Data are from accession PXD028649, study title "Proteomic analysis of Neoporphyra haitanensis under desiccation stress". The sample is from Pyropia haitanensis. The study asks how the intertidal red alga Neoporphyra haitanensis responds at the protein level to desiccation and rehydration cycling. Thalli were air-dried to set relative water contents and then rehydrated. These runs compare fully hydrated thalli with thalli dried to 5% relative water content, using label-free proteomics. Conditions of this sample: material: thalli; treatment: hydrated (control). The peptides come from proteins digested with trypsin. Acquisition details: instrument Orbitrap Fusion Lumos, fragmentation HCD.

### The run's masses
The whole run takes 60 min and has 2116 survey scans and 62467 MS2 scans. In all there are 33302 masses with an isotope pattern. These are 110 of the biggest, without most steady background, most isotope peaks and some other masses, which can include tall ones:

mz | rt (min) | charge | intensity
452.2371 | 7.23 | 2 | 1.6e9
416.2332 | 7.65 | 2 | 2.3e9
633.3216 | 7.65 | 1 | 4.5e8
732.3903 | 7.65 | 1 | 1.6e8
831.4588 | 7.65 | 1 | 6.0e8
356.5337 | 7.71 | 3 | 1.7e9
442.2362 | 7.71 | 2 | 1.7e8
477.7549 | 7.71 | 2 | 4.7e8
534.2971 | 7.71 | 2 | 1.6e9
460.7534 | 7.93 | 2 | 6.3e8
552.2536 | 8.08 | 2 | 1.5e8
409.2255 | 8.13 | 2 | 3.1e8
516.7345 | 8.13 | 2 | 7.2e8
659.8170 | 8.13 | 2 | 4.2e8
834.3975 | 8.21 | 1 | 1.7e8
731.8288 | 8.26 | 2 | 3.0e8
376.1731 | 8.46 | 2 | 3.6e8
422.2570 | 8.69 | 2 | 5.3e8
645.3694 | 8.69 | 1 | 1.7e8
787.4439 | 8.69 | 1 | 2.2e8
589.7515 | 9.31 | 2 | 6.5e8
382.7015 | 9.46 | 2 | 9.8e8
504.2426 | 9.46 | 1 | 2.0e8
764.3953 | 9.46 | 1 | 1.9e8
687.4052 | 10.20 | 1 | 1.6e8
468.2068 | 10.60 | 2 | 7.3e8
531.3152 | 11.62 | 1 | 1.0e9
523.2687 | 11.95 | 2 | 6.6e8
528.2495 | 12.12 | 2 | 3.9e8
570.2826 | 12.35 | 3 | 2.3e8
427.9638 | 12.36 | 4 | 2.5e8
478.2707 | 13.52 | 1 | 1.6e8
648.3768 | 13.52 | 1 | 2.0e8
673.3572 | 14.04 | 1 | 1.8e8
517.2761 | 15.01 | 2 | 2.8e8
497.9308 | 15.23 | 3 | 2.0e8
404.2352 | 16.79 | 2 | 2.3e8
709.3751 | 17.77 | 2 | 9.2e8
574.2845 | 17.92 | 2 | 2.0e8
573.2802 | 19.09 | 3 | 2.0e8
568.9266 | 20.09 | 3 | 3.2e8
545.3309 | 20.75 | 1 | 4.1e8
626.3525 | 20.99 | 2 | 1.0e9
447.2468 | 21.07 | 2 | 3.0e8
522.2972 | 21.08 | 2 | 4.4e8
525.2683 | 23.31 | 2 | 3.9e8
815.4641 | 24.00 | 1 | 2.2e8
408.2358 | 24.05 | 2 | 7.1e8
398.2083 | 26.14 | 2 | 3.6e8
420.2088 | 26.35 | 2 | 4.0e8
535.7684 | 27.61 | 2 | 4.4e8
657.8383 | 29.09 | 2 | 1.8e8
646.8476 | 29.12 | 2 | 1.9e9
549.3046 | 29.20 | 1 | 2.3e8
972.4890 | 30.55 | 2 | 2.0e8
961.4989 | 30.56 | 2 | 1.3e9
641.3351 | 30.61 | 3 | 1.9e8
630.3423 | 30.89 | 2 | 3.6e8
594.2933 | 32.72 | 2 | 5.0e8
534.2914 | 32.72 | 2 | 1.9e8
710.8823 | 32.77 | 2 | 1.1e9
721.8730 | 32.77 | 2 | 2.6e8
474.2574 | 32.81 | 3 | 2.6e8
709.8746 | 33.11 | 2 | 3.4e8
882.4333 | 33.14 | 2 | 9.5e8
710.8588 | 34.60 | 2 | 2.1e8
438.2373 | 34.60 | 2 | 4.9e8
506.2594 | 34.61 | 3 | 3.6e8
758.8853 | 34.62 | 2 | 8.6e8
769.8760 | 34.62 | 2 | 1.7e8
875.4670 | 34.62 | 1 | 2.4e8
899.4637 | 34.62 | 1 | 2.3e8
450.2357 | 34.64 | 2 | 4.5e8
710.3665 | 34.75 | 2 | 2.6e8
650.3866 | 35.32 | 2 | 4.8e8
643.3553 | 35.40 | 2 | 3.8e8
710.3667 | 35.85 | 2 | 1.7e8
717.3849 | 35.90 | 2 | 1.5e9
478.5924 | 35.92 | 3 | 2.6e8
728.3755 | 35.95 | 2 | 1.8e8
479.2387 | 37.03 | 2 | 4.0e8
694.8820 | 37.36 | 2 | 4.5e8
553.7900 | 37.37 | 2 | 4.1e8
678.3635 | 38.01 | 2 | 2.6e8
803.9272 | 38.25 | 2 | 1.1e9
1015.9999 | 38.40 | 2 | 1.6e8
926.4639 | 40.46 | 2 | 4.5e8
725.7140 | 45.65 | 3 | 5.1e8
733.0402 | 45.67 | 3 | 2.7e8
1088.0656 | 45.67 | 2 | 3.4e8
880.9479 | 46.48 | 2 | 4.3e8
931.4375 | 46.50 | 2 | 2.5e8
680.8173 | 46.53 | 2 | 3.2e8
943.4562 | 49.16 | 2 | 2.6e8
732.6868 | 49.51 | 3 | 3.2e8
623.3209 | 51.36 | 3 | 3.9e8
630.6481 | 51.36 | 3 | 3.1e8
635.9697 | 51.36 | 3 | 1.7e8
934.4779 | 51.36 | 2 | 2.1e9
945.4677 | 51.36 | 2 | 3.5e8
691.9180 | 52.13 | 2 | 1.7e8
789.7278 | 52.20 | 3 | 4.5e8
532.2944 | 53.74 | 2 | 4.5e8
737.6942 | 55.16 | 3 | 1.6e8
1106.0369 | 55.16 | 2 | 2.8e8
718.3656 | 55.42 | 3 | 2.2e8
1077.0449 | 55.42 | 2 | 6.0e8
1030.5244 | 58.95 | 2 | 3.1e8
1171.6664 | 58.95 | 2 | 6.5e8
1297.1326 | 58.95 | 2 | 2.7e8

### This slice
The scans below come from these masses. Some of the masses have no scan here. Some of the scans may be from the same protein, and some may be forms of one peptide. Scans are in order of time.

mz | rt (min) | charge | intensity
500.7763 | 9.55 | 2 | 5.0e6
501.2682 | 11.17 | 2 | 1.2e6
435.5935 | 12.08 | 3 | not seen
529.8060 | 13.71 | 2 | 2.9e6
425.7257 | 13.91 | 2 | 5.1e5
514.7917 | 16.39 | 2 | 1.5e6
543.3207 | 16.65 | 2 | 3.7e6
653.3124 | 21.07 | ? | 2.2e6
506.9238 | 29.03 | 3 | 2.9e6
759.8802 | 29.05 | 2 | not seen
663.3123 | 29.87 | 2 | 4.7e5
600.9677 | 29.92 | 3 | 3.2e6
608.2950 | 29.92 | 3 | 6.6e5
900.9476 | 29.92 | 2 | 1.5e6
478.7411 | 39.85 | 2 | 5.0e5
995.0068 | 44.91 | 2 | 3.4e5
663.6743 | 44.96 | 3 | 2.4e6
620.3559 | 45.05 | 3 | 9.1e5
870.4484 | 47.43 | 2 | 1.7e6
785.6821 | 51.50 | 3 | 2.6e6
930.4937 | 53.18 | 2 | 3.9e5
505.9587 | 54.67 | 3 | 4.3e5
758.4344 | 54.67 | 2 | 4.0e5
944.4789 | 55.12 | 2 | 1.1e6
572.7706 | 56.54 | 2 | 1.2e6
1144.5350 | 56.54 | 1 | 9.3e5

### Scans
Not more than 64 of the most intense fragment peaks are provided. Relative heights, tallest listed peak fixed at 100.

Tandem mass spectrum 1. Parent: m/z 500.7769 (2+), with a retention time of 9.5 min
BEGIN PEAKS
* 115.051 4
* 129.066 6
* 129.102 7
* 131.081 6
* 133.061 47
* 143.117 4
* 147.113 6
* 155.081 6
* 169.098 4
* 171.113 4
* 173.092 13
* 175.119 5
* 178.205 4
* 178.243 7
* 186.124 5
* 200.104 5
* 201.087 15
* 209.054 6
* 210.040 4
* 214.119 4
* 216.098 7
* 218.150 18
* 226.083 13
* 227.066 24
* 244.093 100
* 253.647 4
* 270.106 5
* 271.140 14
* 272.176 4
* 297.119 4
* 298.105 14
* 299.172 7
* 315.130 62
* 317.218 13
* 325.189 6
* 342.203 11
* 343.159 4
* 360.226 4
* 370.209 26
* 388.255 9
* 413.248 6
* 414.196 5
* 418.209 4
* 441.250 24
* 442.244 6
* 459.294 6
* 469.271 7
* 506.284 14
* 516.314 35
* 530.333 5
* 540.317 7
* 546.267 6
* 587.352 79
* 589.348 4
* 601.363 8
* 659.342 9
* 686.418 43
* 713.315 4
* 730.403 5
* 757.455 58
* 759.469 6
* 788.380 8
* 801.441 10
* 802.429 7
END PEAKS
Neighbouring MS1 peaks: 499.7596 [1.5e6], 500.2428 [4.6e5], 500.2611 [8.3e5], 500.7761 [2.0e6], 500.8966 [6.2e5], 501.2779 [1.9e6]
Ions assigned:
y1 +K	147.113
y2 +A	218.150
y4 +VA	388.255
y5 +A	459.294
y6 +G	516.314
y7 +A	587.352
y8 +V	686.418
y9 +A	757.455
b2 +DQ	244.093
b3 +A	315.130
b4 +V	414.196
y1-H2O	129.102
b2-H2O	226.083
b2-NH3	227.066
b3-H2O	297.119
b3-NH3	298.105
a2	216.098
internal AG	129.066
internal AV-CO	143.117
internal AV	171.113
internal QA	200.104
internal QAV	299.172
internal QAVA	370.209
Best hit: DQAVAGAVAAK, very high
Protein: Uncharacterized protein (I4F81_004211, A0ACC3BUN5, Pyropia yezoensis)

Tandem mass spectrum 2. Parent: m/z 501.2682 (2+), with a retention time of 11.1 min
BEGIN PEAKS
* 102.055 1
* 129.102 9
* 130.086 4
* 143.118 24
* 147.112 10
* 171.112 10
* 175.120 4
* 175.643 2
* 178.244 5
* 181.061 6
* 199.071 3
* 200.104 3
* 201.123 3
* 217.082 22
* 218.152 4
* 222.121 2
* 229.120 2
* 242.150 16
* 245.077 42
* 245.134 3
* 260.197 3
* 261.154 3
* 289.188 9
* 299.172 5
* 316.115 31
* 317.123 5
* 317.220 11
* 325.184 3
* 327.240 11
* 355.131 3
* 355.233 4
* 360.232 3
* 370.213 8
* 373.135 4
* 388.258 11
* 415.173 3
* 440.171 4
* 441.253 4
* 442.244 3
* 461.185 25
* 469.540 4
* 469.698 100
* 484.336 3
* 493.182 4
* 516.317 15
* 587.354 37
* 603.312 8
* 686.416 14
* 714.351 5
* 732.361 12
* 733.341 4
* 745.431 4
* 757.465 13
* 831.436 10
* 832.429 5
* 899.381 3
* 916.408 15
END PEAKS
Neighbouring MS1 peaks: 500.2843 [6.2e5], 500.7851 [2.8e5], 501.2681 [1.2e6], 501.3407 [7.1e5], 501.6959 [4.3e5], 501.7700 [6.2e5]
Ions assigned:
y1 +K	147.112
y2 +A	218.152
y3 +A	289.188
y4 +V	388.258
y6 +GA	516.317
y7 +A	587.354
y8 +V	686.416
y9 +A	757.465
b2 +DE	245.077
b3 +A	316.115
y1-H2O	129.102
y1-NH3	130.086
y2-NH3	201.123
a2	217.082
internal AGA	200.104
internal AVA	242.150
internal AVAG	299.172
imm. E	102.055
Best hit: DEAVAGAVAAK, very high
Protein: Uncharacterized protein (I4F81_004211, A0ACC3BUN5, Pyropia yezoensis)

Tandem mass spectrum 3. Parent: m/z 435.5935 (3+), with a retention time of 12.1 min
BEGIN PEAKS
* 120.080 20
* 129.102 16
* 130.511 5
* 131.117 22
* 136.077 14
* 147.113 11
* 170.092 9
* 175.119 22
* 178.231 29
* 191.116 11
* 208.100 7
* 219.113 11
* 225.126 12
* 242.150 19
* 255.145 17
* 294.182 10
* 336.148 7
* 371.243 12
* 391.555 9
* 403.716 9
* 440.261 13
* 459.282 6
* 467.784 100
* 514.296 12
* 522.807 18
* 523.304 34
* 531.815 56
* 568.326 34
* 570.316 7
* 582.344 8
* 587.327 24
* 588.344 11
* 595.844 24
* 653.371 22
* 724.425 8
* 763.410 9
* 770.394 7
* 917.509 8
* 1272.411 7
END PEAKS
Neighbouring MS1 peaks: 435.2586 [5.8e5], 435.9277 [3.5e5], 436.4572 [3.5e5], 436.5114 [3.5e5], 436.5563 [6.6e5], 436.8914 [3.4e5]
Ions assigned:
y1 +R	175.119
y6	568.326
y7 +R	724.425
y9++ +PL	467.784
y10++ +Q	531.815
y11++ +Q	595.844
b2 +LQ	242.150
y2-NH3	255.145
y10-NH3++	523.304
y11-NH3++	587.327
b2-NH3	225.126
Best hit: LQQPLRPAGAPR with an M+1 precursor, very high
Protein: Uncharacterized protein (I4F81_010250, A0ACC3CC44, Pyropia yezoensis)

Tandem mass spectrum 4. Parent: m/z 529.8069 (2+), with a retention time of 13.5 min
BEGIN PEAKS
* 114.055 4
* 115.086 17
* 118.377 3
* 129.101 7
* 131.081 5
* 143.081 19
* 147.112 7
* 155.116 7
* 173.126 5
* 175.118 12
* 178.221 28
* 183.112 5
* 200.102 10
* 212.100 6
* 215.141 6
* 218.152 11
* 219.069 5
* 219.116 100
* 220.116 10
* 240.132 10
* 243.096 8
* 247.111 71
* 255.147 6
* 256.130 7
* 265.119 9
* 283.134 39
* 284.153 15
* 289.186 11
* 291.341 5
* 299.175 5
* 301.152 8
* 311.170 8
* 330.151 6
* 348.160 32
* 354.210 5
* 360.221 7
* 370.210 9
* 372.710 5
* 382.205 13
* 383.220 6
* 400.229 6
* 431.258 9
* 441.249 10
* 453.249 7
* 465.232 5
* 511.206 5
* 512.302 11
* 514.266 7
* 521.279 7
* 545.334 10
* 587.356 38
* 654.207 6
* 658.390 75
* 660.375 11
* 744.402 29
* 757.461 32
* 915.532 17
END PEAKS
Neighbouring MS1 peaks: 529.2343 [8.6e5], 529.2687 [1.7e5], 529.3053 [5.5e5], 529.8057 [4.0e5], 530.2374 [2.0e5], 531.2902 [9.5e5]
Ions assigned:
y1 +K	147.112
y2 +A	218.152
y3 +A	289.186
y7	587.356
y8 +A	658.390
y9 +V	757.461
y11 +GT	915.532
b2 +AA	143.081
b3 +G	200.102
b4 +T	301.152
y1-H2O	129.101
b5-H2O	382.205
b6-H2O	453.249
a2	115.086
internal VAGA	299.175
Best hit: AAGTVAGAAVAAK with an M+1 precursor, very high
Protein: Uncharacterized protein (I4F81_004211, A0ACC3BUN5, Pyropia yezoensis)

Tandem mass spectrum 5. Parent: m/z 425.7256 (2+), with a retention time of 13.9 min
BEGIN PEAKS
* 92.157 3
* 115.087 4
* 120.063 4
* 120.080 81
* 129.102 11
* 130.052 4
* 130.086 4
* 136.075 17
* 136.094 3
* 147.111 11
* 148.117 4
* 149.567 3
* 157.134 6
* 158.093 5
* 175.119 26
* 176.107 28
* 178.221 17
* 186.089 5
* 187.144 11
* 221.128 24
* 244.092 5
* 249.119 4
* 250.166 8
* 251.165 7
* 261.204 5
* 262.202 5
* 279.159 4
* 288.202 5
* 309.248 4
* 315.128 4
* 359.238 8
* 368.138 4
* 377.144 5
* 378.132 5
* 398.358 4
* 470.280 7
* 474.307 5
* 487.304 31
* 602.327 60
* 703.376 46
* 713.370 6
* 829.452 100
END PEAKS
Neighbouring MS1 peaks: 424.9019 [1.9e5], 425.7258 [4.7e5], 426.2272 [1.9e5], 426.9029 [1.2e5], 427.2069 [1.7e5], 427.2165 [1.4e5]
Ions assigned:
y1 +R	175.119
y2 +L	288.202
y3 +A	359.238
y4 +Q	487.304
y5 +D	602.327
y6 +T	703.376
b2 +FT	249.119
y1-NH3	158.093
y4-NH3	470.280
a2	221.128
internal DQ	244.092
internal DQA	315.128
imm. F	120.080
Best hit: FTDQALR, very high
Protein: Uncharacterized protein (I4F81_010250, A0ACC3CC44, Pyropia yezoensis)

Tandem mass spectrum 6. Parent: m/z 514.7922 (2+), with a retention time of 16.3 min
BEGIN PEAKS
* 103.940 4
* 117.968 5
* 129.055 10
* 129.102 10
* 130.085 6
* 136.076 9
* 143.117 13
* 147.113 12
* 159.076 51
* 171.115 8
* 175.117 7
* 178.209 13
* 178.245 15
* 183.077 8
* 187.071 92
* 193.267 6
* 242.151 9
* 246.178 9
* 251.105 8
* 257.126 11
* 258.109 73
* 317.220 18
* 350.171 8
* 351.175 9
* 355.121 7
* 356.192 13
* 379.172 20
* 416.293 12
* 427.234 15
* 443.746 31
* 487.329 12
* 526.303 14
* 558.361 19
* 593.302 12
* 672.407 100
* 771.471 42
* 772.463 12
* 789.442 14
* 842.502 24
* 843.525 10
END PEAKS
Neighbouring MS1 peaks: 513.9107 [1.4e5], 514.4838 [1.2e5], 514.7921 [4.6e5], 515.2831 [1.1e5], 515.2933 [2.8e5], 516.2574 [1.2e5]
Ions assigned:
y1 +K	147.113
y2 +V	246.178
y3 +A	317.220
y4 +V	416.293
y5 +A	487.329
y6 +A	558.361
y7 +N	672.407
y8 +V	771.471
y9 +A	842.502
b2 +DA	187.071
b3 +A	258.109
y1-H2O	129.102
y1-NH3	130.085
a2	159.076
internal AV-CO	143.117
internal AV	171.115
internal AAV	242.151
internal NAA	257.126
internal AAVN	356.192
Best hit: DAAVNAAVAVK, very high
Protein: Uncharacterized protein (I4F81_004211, A0ACC3BUN5, Pyropia yezoensis)

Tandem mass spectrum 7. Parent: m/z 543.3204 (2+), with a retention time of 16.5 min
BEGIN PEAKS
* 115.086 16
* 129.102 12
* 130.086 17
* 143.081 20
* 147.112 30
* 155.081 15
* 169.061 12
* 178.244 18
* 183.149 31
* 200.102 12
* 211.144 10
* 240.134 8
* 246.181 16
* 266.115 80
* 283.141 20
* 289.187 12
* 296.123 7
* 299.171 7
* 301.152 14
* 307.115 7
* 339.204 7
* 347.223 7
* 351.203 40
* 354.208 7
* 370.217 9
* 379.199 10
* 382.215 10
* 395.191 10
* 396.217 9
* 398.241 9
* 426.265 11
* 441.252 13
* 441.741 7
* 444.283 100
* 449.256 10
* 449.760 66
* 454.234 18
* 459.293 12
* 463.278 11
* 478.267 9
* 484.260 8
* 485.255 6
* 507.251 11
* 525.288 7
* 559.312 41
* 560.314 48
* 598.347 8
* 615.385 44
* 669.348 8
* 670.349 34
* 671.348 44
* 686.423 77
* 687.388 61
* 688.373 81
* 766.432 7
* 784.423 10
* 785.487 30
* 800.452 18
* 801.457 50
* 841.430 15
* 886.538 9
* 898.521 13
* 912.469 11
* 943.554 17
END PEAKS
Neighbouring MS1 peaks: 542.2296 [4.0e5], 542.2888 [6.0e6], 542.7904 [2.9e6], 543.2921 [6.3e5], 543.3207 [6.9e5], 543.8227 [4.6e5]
Ions assigned:
y1 +K	147.112
y3 +AA	289.187
y5 +AV	459.293
y7 +GV	615.385
y8 +A	686.423
y9 +V	785.487
y10 +T	886.538
y11 +G	943.554
b2 +AA	143.081
b3 +G	200.102
b4 +T	301.152
y1-H2O	129.102
y1-NH3	130.086
y7-NH3	598.347
y11-H2O++	463.278
b4-H2O	283.141
b5-H2O	382.215
a2	115.086
internal AGVA	299.171
Best hit: AAGTVAGVAVAAK, very high
Protein: Uncharacterized protein (I4F81_004211, A0ACC3BUN5, Pyropia yezoensis)

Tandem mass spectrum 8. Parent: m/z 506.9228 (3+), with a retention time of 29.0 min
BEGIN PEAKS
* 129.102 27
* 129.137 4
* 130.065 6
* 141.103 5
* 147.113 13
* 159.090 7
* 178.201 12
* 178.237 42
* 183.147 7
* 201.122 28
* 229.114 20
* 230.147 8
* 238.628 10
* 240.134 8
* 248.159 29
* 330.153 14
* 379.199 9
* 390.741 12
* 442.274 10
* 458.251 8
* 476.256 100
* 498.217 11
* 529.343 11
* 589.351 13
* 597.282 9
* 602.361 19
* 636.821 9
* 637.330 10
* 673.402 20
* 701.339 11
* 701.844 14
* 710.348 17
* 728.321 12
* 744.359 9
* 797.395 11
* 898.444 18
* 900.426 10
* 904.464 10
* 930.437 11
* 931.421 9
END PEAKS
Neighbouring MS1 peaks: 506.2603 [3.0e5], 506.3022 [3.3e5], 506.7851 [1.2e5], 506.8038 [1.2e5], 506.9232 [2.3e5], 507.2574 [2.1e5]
Ions assigned:
y1 +K	147.113
y2 +T	248.159
y3 +M	379.199
y4 +P	476.256
y4++	238.628
y7 +EWI	904.464
y11++	710.348
b2 +VE	229.114
b7	930.437
y1-H2O	129.102
y2-H2O	230.147
y4-H2O	458.251
y10-H2O++	636.821
y11-H2O++	701.339
y11-NH3++	701.844
b5-H2O	597.282
a2	201.122
imm. W	159.090
Best hit: VEEEKEWIPMTK, very high
Protein: Uncharacterized protein (I4F81_001417, A0ACC3BLX3, Pyropia yezoensis)

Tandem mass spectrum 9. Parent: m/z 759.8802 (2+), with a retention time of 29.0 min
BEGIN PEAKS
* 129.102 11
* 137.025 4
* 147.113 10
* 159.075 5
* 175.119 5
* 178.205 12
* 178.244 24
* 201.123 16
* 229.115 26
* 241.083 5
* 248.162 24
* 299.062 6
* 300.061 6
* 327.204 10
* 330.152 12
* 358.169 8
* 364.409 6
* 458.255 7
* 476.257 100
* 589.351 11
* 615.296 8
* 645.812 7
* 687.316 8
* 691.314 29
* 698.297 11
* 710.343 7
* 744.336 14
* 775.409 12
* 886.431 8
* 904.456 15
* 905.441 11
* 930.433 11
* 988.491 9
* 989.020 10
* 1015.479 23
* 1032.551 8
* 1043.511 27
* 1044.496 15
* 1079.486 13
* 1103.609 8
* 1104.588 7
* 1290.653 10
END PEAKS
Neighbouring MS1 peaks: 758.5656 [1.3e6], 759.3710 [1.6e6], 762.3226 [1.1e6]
The same neutral mass as scan 8, at another charge and at about the same time. Shared peaks include scan 8's b2, b7, y1, y2, y4, y7 and y11++.
Ions assigned:
y1 +K	147.113
y2 +T	248.162
y4 +PM	476.257
y6 +WI	775.409
y7 +E	904.456
y8 +K	1032.551
y10 +EE	1290.653
y10++	645.812
y11++ +E	710.343
b2 +VE	229.115
b5 +EEK	615.296
b6 +E	744.336
b7 +W	930.433
b8 +I	1043.511
y1-H2O	129.102
a2	201.123
Best hit: VEEEKEWIPMTK, very high
Protein: Uncharacterized protein (I4F81_001417, A0ACC3BLX3, Pyropia yezoensis)

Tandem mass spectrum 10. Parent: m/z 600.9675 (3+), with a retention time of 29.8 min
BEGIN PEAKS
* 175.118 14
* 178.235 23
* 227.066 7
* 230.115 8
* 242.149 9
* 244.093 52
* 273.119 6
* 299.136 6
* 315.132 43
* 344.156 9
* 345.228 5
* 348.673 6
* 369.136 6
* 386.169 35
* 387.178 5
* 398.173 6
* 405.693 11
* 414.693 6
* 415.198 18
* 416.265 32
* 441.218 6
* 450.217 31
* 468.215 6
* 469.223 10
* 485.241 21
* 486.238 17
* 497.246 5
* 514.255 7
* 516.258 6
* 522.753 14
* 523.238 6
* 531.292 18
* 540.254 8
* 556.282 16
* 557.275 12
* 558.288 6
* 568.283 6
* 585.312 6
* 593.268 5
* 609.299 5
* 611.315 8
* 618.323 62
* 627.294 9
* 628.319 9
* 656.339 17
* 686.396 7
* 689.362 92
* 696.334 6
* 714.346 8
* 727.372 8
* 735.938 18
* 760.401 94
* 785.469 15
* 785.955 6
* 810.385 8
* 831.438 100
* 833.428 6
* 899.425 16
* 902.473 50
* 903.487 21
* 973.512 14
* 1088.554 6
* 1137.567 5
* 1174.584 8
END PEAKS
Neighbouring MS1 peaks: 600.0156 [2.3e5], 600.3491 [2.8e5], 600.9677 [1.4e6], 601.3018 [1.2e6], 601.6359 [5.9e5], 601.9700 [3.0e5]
Ions assigned:
y1 +R	175.118
y3 +AV	345.228
y4 +A	416.265
y5 +D	531.292
y6 +S	618.323
y7 +A	689.362
y8 +A	760.401
y9 +A	831.438
y10 +A	902.473
y11 +A	973.512
y13 +SN	1174.584
b2 +DQ	244.093
b3 +A	315.132
b4 +A	386.169
b5 +V	485.241
b6 +A	556.282
b8 +AS	714.346
b10 +NA	899.425
b2-NH3	227.066
b5-NH3	468.215
b7-H2O	609.299
b8-H2O	696.334
b9-H2O	810.385
internal AAS	230.115
internal AAV	242.149
internal ASN	273.119
internal AASN	344.156
Best hit: DQAAVAASNAAAAASDAAVR, very high
Protein: Uncharacterized protein (I4F81_004211, A0ACC3BUN5, Pyropia yezoensis)

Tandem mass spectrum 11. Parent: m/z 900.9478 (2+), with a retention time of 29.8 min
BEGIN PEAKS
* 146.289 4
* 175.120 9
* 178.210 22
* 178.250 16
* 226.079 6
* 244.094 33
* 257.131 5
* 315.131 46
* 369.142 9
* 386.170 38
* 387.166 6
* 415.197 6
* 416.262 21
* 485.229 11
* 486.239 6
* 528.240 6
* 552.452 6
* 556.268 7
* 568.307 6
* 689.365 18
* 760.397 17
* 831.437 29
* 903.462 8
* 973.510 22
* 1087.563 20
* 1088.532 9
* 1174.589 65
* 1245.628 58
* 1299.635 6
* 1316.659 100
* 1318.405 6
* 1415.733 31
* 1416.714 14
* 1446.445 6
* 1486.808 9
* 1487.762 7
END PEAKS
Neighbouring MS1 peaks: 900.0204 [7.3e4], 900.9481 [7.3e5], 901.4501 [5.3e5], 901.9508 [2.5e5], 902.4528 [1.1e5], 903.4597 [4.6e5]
Same neutral mass as scan 10, at another charge and at about the same time. Shared peaks include that scan's b4, y1, y4, y7, y8, y9, y11 and y13.
Ions assigned:
y1 +R	175.120
y4 +AAV	416.262
y7 +ASD	689.365
y8 +A	760.397
y9 +A	831.437
y11 +AA	973.510
y12 +N	1087.563
y13 +S	1174.589
y14 +A	1245.628
y15 +A	1316.659
y16 +V	1415.733
b2 +DQ	244.094
b3 +A	315.131
b4 +A	386.170
b6 +VA	556.268
y15-NH3	1299.635
b2-H2O	226.079
b4-NH3	369.142
Best hit: DQAAVAASNAAAAASDAAVR, very high
Protein: Uncharacterized protein (I4F81_004211, A0ACC3BUN5, Pyropia yezoensis)

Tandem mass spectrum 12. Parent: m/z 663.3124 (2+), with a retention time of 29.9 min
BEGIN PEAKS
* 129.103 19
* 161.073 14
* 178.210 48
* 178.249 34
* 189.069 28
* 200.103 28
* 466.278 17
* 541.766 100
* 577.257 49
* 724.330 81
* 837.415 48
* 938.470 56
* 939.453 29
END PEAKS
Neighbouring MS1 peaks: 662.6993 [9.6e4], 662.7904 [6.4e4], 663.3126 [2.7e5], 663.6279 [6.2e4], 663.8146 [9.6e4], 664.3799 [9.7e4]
Ions assigned:
y6	577.257
y7 +F	724.330
y8 +I	837.415
y9 +T	938.470
b2 +GM	189.069
y1-H2O	129.103
a2	161.073
internal AQ	200.103
Best hit: GMAQTIFSGDGNK, high
Protein: Uncharacterized protein (I4F81_010250, A0ACC3CC44, Pyropia yezoensis)

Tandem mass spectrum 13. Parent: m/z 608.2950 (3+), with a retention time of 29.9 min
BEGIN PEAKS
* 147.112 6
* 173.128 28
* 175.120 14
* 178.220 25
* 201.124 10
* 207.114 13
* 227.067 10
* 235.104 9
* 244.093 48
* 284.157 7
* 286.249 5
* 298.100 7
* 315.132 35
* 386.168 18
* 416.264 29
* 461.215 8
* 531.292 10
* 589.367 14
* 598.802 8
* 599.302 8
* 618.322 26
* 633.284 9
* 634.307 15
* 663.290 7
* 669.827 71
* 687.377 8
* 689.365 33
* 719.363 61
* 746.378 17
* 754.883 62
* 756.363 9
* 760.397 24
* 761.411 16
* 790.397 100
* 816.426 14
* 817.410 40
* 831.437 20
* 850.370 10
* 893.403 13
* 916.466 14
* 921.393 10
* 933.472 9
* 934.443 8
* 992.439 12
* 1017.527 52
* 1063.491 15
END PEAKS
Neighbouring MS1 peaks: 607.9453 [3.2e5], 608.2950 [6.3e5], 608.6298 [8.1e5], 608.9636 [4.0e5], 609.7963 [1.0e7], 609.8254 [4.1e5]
Ions assigned: -
Best hit: no confident match

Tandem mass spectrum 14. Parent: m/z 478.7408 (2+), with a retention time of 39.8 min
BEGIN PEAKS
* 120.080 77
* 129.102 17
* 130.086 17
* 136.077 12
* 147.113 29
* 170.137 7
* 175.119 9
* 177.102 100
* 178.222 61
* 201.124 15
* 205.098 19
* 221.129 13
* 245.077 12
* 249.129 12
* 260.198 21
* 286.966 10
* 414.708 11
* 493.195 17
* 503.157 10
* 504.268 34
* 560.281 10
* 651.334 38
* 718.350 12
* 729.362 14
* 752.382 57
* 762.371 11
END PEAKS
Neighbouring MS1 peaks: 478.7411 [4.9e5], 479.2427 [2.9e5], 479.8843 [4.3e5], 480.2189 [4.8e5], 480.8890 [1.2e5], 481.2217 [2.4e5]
Ions assigned:
y1 +K	147.113
y2 +L	260.198
y4 +DE	504.268
y5 +F	651.334
y6 +T	752.382
b2 +GF	205.098
y1-H2O	129.102
y1-NH3	130.086
a2	177.102
internal DE	245.077
internal TFDE	493.195
imm. F	120.080
Best hit: GFTFDELK, very high
Protein: Uncharacterized protein (I4F81_001120, A0ACC3BKQ4, Pyropia yezoensis)

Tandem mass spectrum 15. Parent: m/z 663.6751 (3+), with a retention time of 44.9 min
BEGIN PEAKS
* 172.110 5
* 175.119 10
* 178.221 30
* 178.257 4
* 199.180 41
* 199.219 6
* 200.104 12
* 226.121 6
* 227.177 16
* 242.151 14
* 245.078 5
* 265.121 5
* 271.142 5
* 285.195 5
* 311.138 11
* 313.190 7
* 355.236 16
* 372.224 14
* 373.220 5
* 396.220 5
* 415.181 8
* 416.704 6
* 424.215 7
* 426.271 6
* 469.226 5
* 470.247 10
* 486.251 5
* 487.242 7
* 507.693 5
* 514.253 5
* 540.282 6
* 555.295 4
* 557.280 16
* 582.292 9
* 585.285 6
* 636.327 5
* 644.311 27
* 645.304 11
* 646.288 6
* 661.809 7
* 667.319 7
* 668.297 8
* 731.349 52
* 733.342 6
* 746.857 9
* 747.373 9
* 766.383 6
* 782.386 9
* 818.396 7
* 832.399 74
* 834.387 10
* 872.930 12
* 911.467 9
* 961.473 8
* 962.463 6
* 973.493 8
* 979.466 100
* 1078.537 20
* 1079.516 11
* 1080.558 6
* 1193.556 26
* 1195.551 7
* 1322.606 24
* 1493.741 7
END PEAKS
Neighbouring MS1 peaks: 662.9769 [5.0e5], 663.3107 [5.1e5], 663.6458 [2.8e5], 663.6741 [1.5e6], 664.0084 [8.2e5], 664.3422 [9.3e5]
Ions assigned:
y1 +R	175.119
y4 +GHT	470.247
y5 +S	557.280
y6 +S	644.311
y7 +S	731.349
y8 +T	832.399
y8++	416.704
y9 +F	979.466
y10 +V	1078.537
y11 +D	1193.556
y12 +E	1322.606
y12++	661.809
y14++ +GL	746.857
y15++ +A	782.386
b2 +LL	227.177
b3 +Q	355.236
b4 +A	426.271
b9	911.467
y9-H2O	961.473
y17-H2O++	872.930
a2	199.180
internal QA-CO	172.110
internal QA	200.104
internal LQ	242.151
internal ED	245.078
internal QAA	271.142
internal LQA	313.190
internal GLED	415.181
Best hit: LLQAAGLEDVFTSSSGHTR, very high
Protein: Uncharacterized protein (I4F81_001417, A0ACC3BLX3, Pyropia yezoensis)

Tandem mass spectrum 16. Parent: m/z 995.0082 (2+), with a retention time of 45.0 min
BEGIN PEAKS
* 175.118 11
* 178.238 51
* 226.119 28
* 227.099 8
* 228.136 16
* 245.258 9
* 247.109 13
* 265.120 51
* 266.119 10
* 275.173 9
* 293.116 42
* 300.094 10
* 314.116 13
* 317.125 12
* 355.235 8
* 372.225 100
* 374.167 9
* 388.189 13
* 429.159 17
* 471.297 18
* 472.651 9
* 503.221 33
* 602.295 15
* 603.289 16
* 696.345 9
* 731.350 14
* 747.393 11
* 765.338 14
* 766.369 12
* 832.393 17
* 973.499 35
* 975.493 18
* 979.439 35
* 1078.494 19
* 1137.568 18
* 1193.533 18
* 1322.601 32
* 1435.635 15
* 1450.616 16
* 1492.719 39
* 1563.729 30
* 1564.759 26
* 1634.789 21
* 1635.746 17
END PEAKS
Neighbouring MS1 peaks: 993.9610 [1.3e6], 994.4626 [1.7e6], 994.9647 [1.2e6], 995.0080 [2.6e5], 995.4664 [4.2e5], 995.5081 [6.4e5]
The same neutral mass as scan 15, at another charge and at about the same time. Shared peaks include that scan's b3, y1, y7, y8, y11 and y12.
Ions assigned:
y1 +R	175.118
y7	731.350
y8 +T	832.393
y11 +DVF	1193.533
y12 +E	1322.601
y14 +GL	1492.719
y15 +A	1563.729
y16 +A	1634.789
b3 +LLQ	355.235
Best hit: LLQAAGLEDVFTSSSGHTR, high
Protein: Uncharacterized protein (I4F81_001417, A0ACC3BLX3, Pyropia yezoensis)

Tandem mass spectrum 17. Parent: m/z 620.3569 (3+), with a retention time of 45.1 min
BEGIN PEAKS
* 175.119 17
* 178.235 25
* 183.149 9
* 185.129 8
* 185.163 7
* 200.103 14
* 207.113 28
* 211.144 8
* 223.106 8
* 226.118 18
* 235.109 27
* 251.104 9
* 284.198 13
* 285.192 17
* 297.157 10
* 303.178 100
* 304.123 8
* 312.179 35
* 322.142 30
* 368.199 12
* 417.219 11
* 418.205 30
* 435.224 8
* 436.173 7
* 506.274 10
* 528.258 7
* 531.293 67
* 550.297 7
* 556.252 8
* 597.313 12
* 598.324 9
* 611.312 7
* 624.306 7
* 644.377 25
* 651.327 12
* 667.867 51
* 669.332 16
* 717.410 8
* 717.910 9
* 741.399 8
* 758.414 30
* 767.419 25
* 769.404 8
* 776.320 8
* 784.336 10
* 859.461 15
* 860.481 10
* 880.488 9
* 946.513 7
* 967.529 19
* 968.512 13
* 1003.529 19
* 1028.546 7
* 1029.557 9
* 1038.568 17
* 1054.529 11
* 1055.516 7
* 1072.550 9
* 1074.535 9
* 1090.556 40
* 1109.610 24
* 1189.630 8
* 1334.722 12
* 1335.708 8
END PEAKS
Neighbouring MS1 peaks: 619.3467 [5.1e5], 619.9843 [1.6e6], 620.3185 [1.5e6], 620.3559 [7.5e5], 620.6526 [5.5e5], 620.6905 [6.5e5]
Ions assigned:
y1 +R	175.119
y2 +H	312.179
y5 +AVD	597.313
y7 +GI	767.419
y8 +I	880.488
y9 +S	967.529
y10 +A	1038.568
y11 +A	1109.610
y13 +PQ	1334.722
y13++	667.867
y14++ +V	717.410
b3 +AAG	200.103
internal GIL	284.198
internal PQA	297.157
y14++ 13C	717.910
Best hit: AAGILVPQAASIGIAVDHR, very high
Protein: Uncharacterized protein (I4F81_001120, A0ACC3BKQ4, Pyropia yezoensis)
Further peaks fit a co-eluting peptide: YASYALVSGSTNILDQR (3+), giving b2 235.109, y2 303.178, b3 322.142, y3 418.205, y4 531.293, y5 644.377, y6 758.414, y7 859.461, y10 1090.556

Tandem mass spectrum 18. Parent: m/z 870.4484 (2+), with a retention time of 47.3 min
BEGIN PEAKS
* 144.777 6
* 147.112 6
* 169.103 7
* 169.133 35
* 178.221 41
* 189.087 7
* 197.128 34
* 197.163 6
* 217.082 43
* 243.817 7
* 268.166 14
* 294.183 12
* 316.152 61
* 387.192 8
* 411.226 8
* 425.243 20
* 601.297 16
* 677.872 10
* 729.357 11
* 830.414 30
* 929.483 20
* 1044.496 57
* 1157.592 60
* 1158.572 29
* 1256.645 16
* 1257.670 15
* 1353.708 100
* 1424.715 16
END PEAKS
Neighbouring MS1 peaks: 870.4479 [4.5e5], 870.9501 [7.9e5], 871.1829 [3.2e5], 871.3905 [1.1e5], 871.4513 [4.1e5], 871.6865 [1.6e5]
Ions assigned:
y1 +K	147.112
y2 +F	294.183
y5 +SGY	601.297
y6 +Q	729.357
y7 +T	830.414
y8 +V	929.483
y9 +D	1044.496
y10 +I	1157.592
y11 +V	1256.645
y12 +P	1353.708
y13 +A	1424.715
b2 +TD	217.082
b3 +V	316.152
b4 +A	387.192
a2	189.087
internal PV-CO	169.133
internal PV	197.128
internal VAP	268.166
internal PVID	425.243
Best hit: TDVAPVIDVTQSGYFK, very high
Protein: Uncharacterized protein (I4F81_001998, A0ACC3BNK3, Pyropia yezoensis)

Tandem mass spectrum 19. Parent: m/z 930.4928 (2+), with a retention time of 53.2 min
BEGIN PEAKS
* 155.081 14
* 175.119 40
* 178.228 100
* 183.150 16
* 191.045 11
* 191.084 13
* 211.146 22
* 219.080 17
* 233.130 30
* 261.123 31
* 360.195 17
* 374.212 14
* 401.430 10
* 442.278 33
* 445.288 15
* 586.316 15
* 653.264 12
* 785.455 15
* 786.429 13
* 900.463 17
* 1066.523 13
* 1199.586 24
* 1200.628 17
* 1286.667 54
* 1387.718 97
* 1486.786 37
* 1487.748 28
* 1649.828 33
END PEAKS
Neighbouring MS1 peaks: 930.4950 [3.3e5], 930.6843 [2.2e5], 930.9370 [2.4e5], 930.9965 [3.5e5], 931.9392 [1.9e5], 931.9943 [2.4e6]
Ions assigned:
y1 +R	175.119
y4 +PLG	442.278
y7 +ELT	785.455
y8 +D	900.463
y12	1286.667
y13 +T	1387.718
y14 +V	1486.786
y15 +Y	1649.828
b2 +IP	211.146
b3 +Y	374.212
a2	183.150
internal PY-CO	233.130
internal PY	261.123
internal PYV	360.195
Best hit: IPYVTSGELDELTPLGR, very high
Protein: Uncharacterized protein (I4F81_001696, A0ACC3BND2, Pyropia yezoensis)

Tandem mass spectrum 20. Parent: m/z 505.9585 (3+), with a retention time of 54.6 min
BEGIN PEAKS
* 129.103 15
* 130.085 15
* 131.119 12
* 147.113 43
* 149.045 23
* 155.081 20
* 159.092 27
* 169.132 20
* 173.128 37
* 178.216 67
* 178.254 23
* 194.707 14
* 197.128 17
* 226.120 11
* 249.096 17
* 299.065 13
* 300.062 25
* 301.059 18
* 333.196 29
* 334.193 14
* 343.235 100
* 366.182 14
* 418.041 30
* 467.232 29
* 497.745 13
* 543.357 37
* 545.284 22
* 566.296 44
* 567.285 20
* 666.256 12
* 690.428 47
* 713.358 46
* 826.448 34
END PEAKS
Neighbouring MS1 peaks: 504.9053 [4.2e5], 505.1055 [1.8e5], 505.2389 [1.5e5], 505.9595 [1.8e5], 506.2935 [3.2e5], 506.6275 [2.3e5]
Ions assigned:
y1 +K	147.113
y3 +PV	343.235
y5 +SI	543.357
y6 +F	690.428
b4	467.232
b5 +V	566.296
b6 +F	713.358
b7 +L	826.448
y1-H2O	129.103
y1-NH3	130.085
a2	173.128
internal PV	197.128
Best hit: SLEHVFLFSIPVK, very high
Protein: Uncharacterized protein (I4F81_001417, A0ACC3BLX3, Pyropia yezoensis)

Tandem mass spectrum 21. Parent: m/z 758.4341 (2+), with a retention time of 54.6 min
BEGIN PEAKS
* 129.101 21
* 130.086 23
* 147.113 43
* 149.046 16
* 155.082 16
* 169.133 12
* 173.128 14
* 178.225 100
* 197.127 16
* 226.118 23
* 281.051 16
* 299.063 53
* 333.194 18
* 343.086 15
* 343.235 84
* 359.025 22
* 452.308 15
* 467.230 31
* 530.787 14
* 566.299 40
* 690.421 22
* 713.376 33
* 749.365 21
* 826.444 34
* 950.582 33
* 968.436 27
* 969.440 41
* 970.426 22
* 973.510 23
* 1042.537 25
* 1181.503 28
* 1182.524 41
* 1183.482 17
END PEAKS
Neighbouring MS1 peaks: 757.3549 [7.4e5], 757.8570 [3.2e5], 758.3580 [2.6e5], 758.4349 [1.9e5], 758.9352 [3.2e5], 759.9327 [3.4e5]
Same neutral mass as scan 20, at another charge and at about the same time. The peaks in common include scan 20's b4, b5, b7, y1, y3 and y6.
Ions assigned:
y1 +K	147.113
y3 +PV	343.235
y6 +FSI	690.421
y8 +FL	950.582
b4	467.230
b5 +V	566.299
b6 +F	713.376
b7 +L	826.444
b8 +F	973.510
b9++ +S	530.787
y1-NH3	130.086
b9-H2O	1042.537
a2	173.128
Best hit: SLEHVFLFSIPVK, very high
Protein: Uncharacterized protein (I4F81_001417, A0ACC3BLX3, Pyropia yezoensis)

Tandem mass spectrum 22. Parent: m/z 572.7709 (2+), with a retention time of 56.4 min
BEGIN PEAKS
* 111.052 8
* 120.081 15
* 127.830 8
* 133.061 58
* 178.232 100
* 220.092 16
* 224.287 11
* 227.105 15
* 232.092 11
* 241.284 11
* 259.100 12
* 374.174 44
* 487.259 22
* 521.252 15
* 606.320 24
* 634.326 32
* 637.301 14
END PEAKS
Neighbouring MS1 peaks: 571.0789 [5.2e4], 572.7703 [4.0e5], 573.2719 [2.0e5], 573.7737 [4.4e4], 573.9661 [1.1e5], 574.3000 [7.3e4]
Ions assigned:
y1 +N	133.061
y2 +S	220.092
b3 +FPE	374.174
b5 +FI	634.326
y3-H2O	259.100
internal PE	227.105
internal SGS	232.092
internal PEFI	487.259
imm. F	120.081
Best hit: FPEFIFSGSN, high
Protein: Small ribosomal subunit protein cS23 (ycf65, M9PQQ8, Pyropia haitanensis)

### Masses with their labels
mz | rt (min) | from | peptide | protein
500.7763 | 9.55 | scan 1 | DQAVAGAVAAK | Uncharacterized protein (A0ACC3BUN5)
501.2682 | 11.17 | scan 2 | DEAVAGAVAAK | Uncharacterized protein (A0ACC3BUN5)
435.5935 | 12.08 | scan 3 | LQQPLRPAGAPR with an M+1 precursor | Uncharacterized protein (A0ACC3CC44)
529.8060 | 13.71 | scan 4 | AAGTVAGAAVAAK with an M+1 precursor | Uncharacterized protein (A0ACC3BUN5)
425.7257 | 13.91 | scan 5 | FTDQALR | Uncharacterized protein (A0ACC3CC44)
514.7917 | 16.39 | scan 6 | DAAVNAAVAVK | Uncharacterized protein (A0ACC3BUN5)
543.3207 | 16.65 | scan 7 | AAGTVAGVAVAAK | Uncharacterized protein (A0ACC3BUN5)
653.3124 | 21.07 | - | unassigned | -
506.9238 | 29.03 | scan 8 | VEEEKEWIPMTK | Uncharacterized protein (A0ACC3BLX3)
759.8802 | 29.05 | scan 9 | VEEEKEWIPMTK | Uncharacterized protein (A0ACC3BLX3)
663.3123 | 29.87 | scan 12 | GMAQTIFSGDGNK | Uncharacterized protein (A0ACC3CC44)
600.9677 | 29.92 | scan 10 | DQAAVAASNAAAAASDAAVR | Uncharacterized protein (A0ACC3BUN5)
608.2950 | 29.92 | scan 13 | unassigned | -
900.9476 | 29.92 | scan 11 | DQAAVAASNAAAAASDAAVR | Uncharacterized protein (A0ACC3BUN5)
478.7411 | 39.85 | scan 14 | GFTFDELK | Uncharacterized protein (A0ACC3BKQ4)
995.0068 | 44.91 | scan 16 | LLQAAGLEDVFTSSSGHTR | Uncharacterized protein (A0ACC3BLX3)
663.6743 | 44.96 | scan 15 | LLQAAGLEDVFTSSSGHTR | Uncharacterized protein (A0ACC3BLX3)
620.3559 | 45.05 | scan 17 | AAGILVPQAASIGIAVDHR | Uncharacterized protein (A0ACC3BKQ4)
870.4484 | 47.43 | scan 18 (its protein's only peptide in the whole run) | TDVAPVIDVTQSGYFK | Uncharacterized protein (A0ACC3BNK3) (rests on one peptide)
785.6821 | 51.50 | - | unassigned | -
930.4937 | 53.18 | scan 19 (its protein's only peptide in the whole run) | IPYVTSGELDELTPLGR | Uncharacterized protein (A0ACC3BND2) (rests on one peptide)
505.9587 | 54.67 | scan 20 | SLEHVFLFSIPVK | Uncharacterized protein (A0ACC3BLX3)
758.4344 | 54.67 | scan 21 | SLEHVFLFSIPVK | Uncharacterized protein (A0ACC3BLX3)
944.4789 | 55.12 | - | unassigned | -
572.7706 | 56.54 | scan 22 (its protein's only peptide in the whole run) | FPEFIFSGSN | ycf65 (rests on one peptide)
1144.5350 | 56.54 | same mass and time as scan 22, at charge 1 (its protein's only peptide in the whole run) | FPEFIFSGSN | ycf65 (rests on one peptide)

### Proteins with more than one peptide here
- Scans 1, 2, 4, 6, 7, 10 and 11: 6 peptides of Uncharacterized protein (I4F81_004211, A0ACC3BUN5, Pyropia yezoensis). These scans cover residues 148-160, 181-204, 438-457, 478-488 and 518-528 of its 698 residues.
- Scans 3, 5 and 12: 3 peptides of Uncharacterized protein (I4F81_010250, A0ACC3CC44, Pyropia yezoensis). These scans cover residues 74-85 and 145-164 of its 224 residues.
- Scans 8, 9, 15, 16, 20 and 21: 3 peptides of Uncharacterized protein (I4F81_001417, A0ACC3BLX3, Pyropia yezoensis). These scans cover residues 57-68, 80-92 and 215-233 of its 287 residues.
- Scans 14 and 17: 2 peptides of Uncharacterized protein (I4F81_001120, A0ACC3BKQ4, Pyropia yezoensis). These scans cover residues 121-147 of its 257 residues.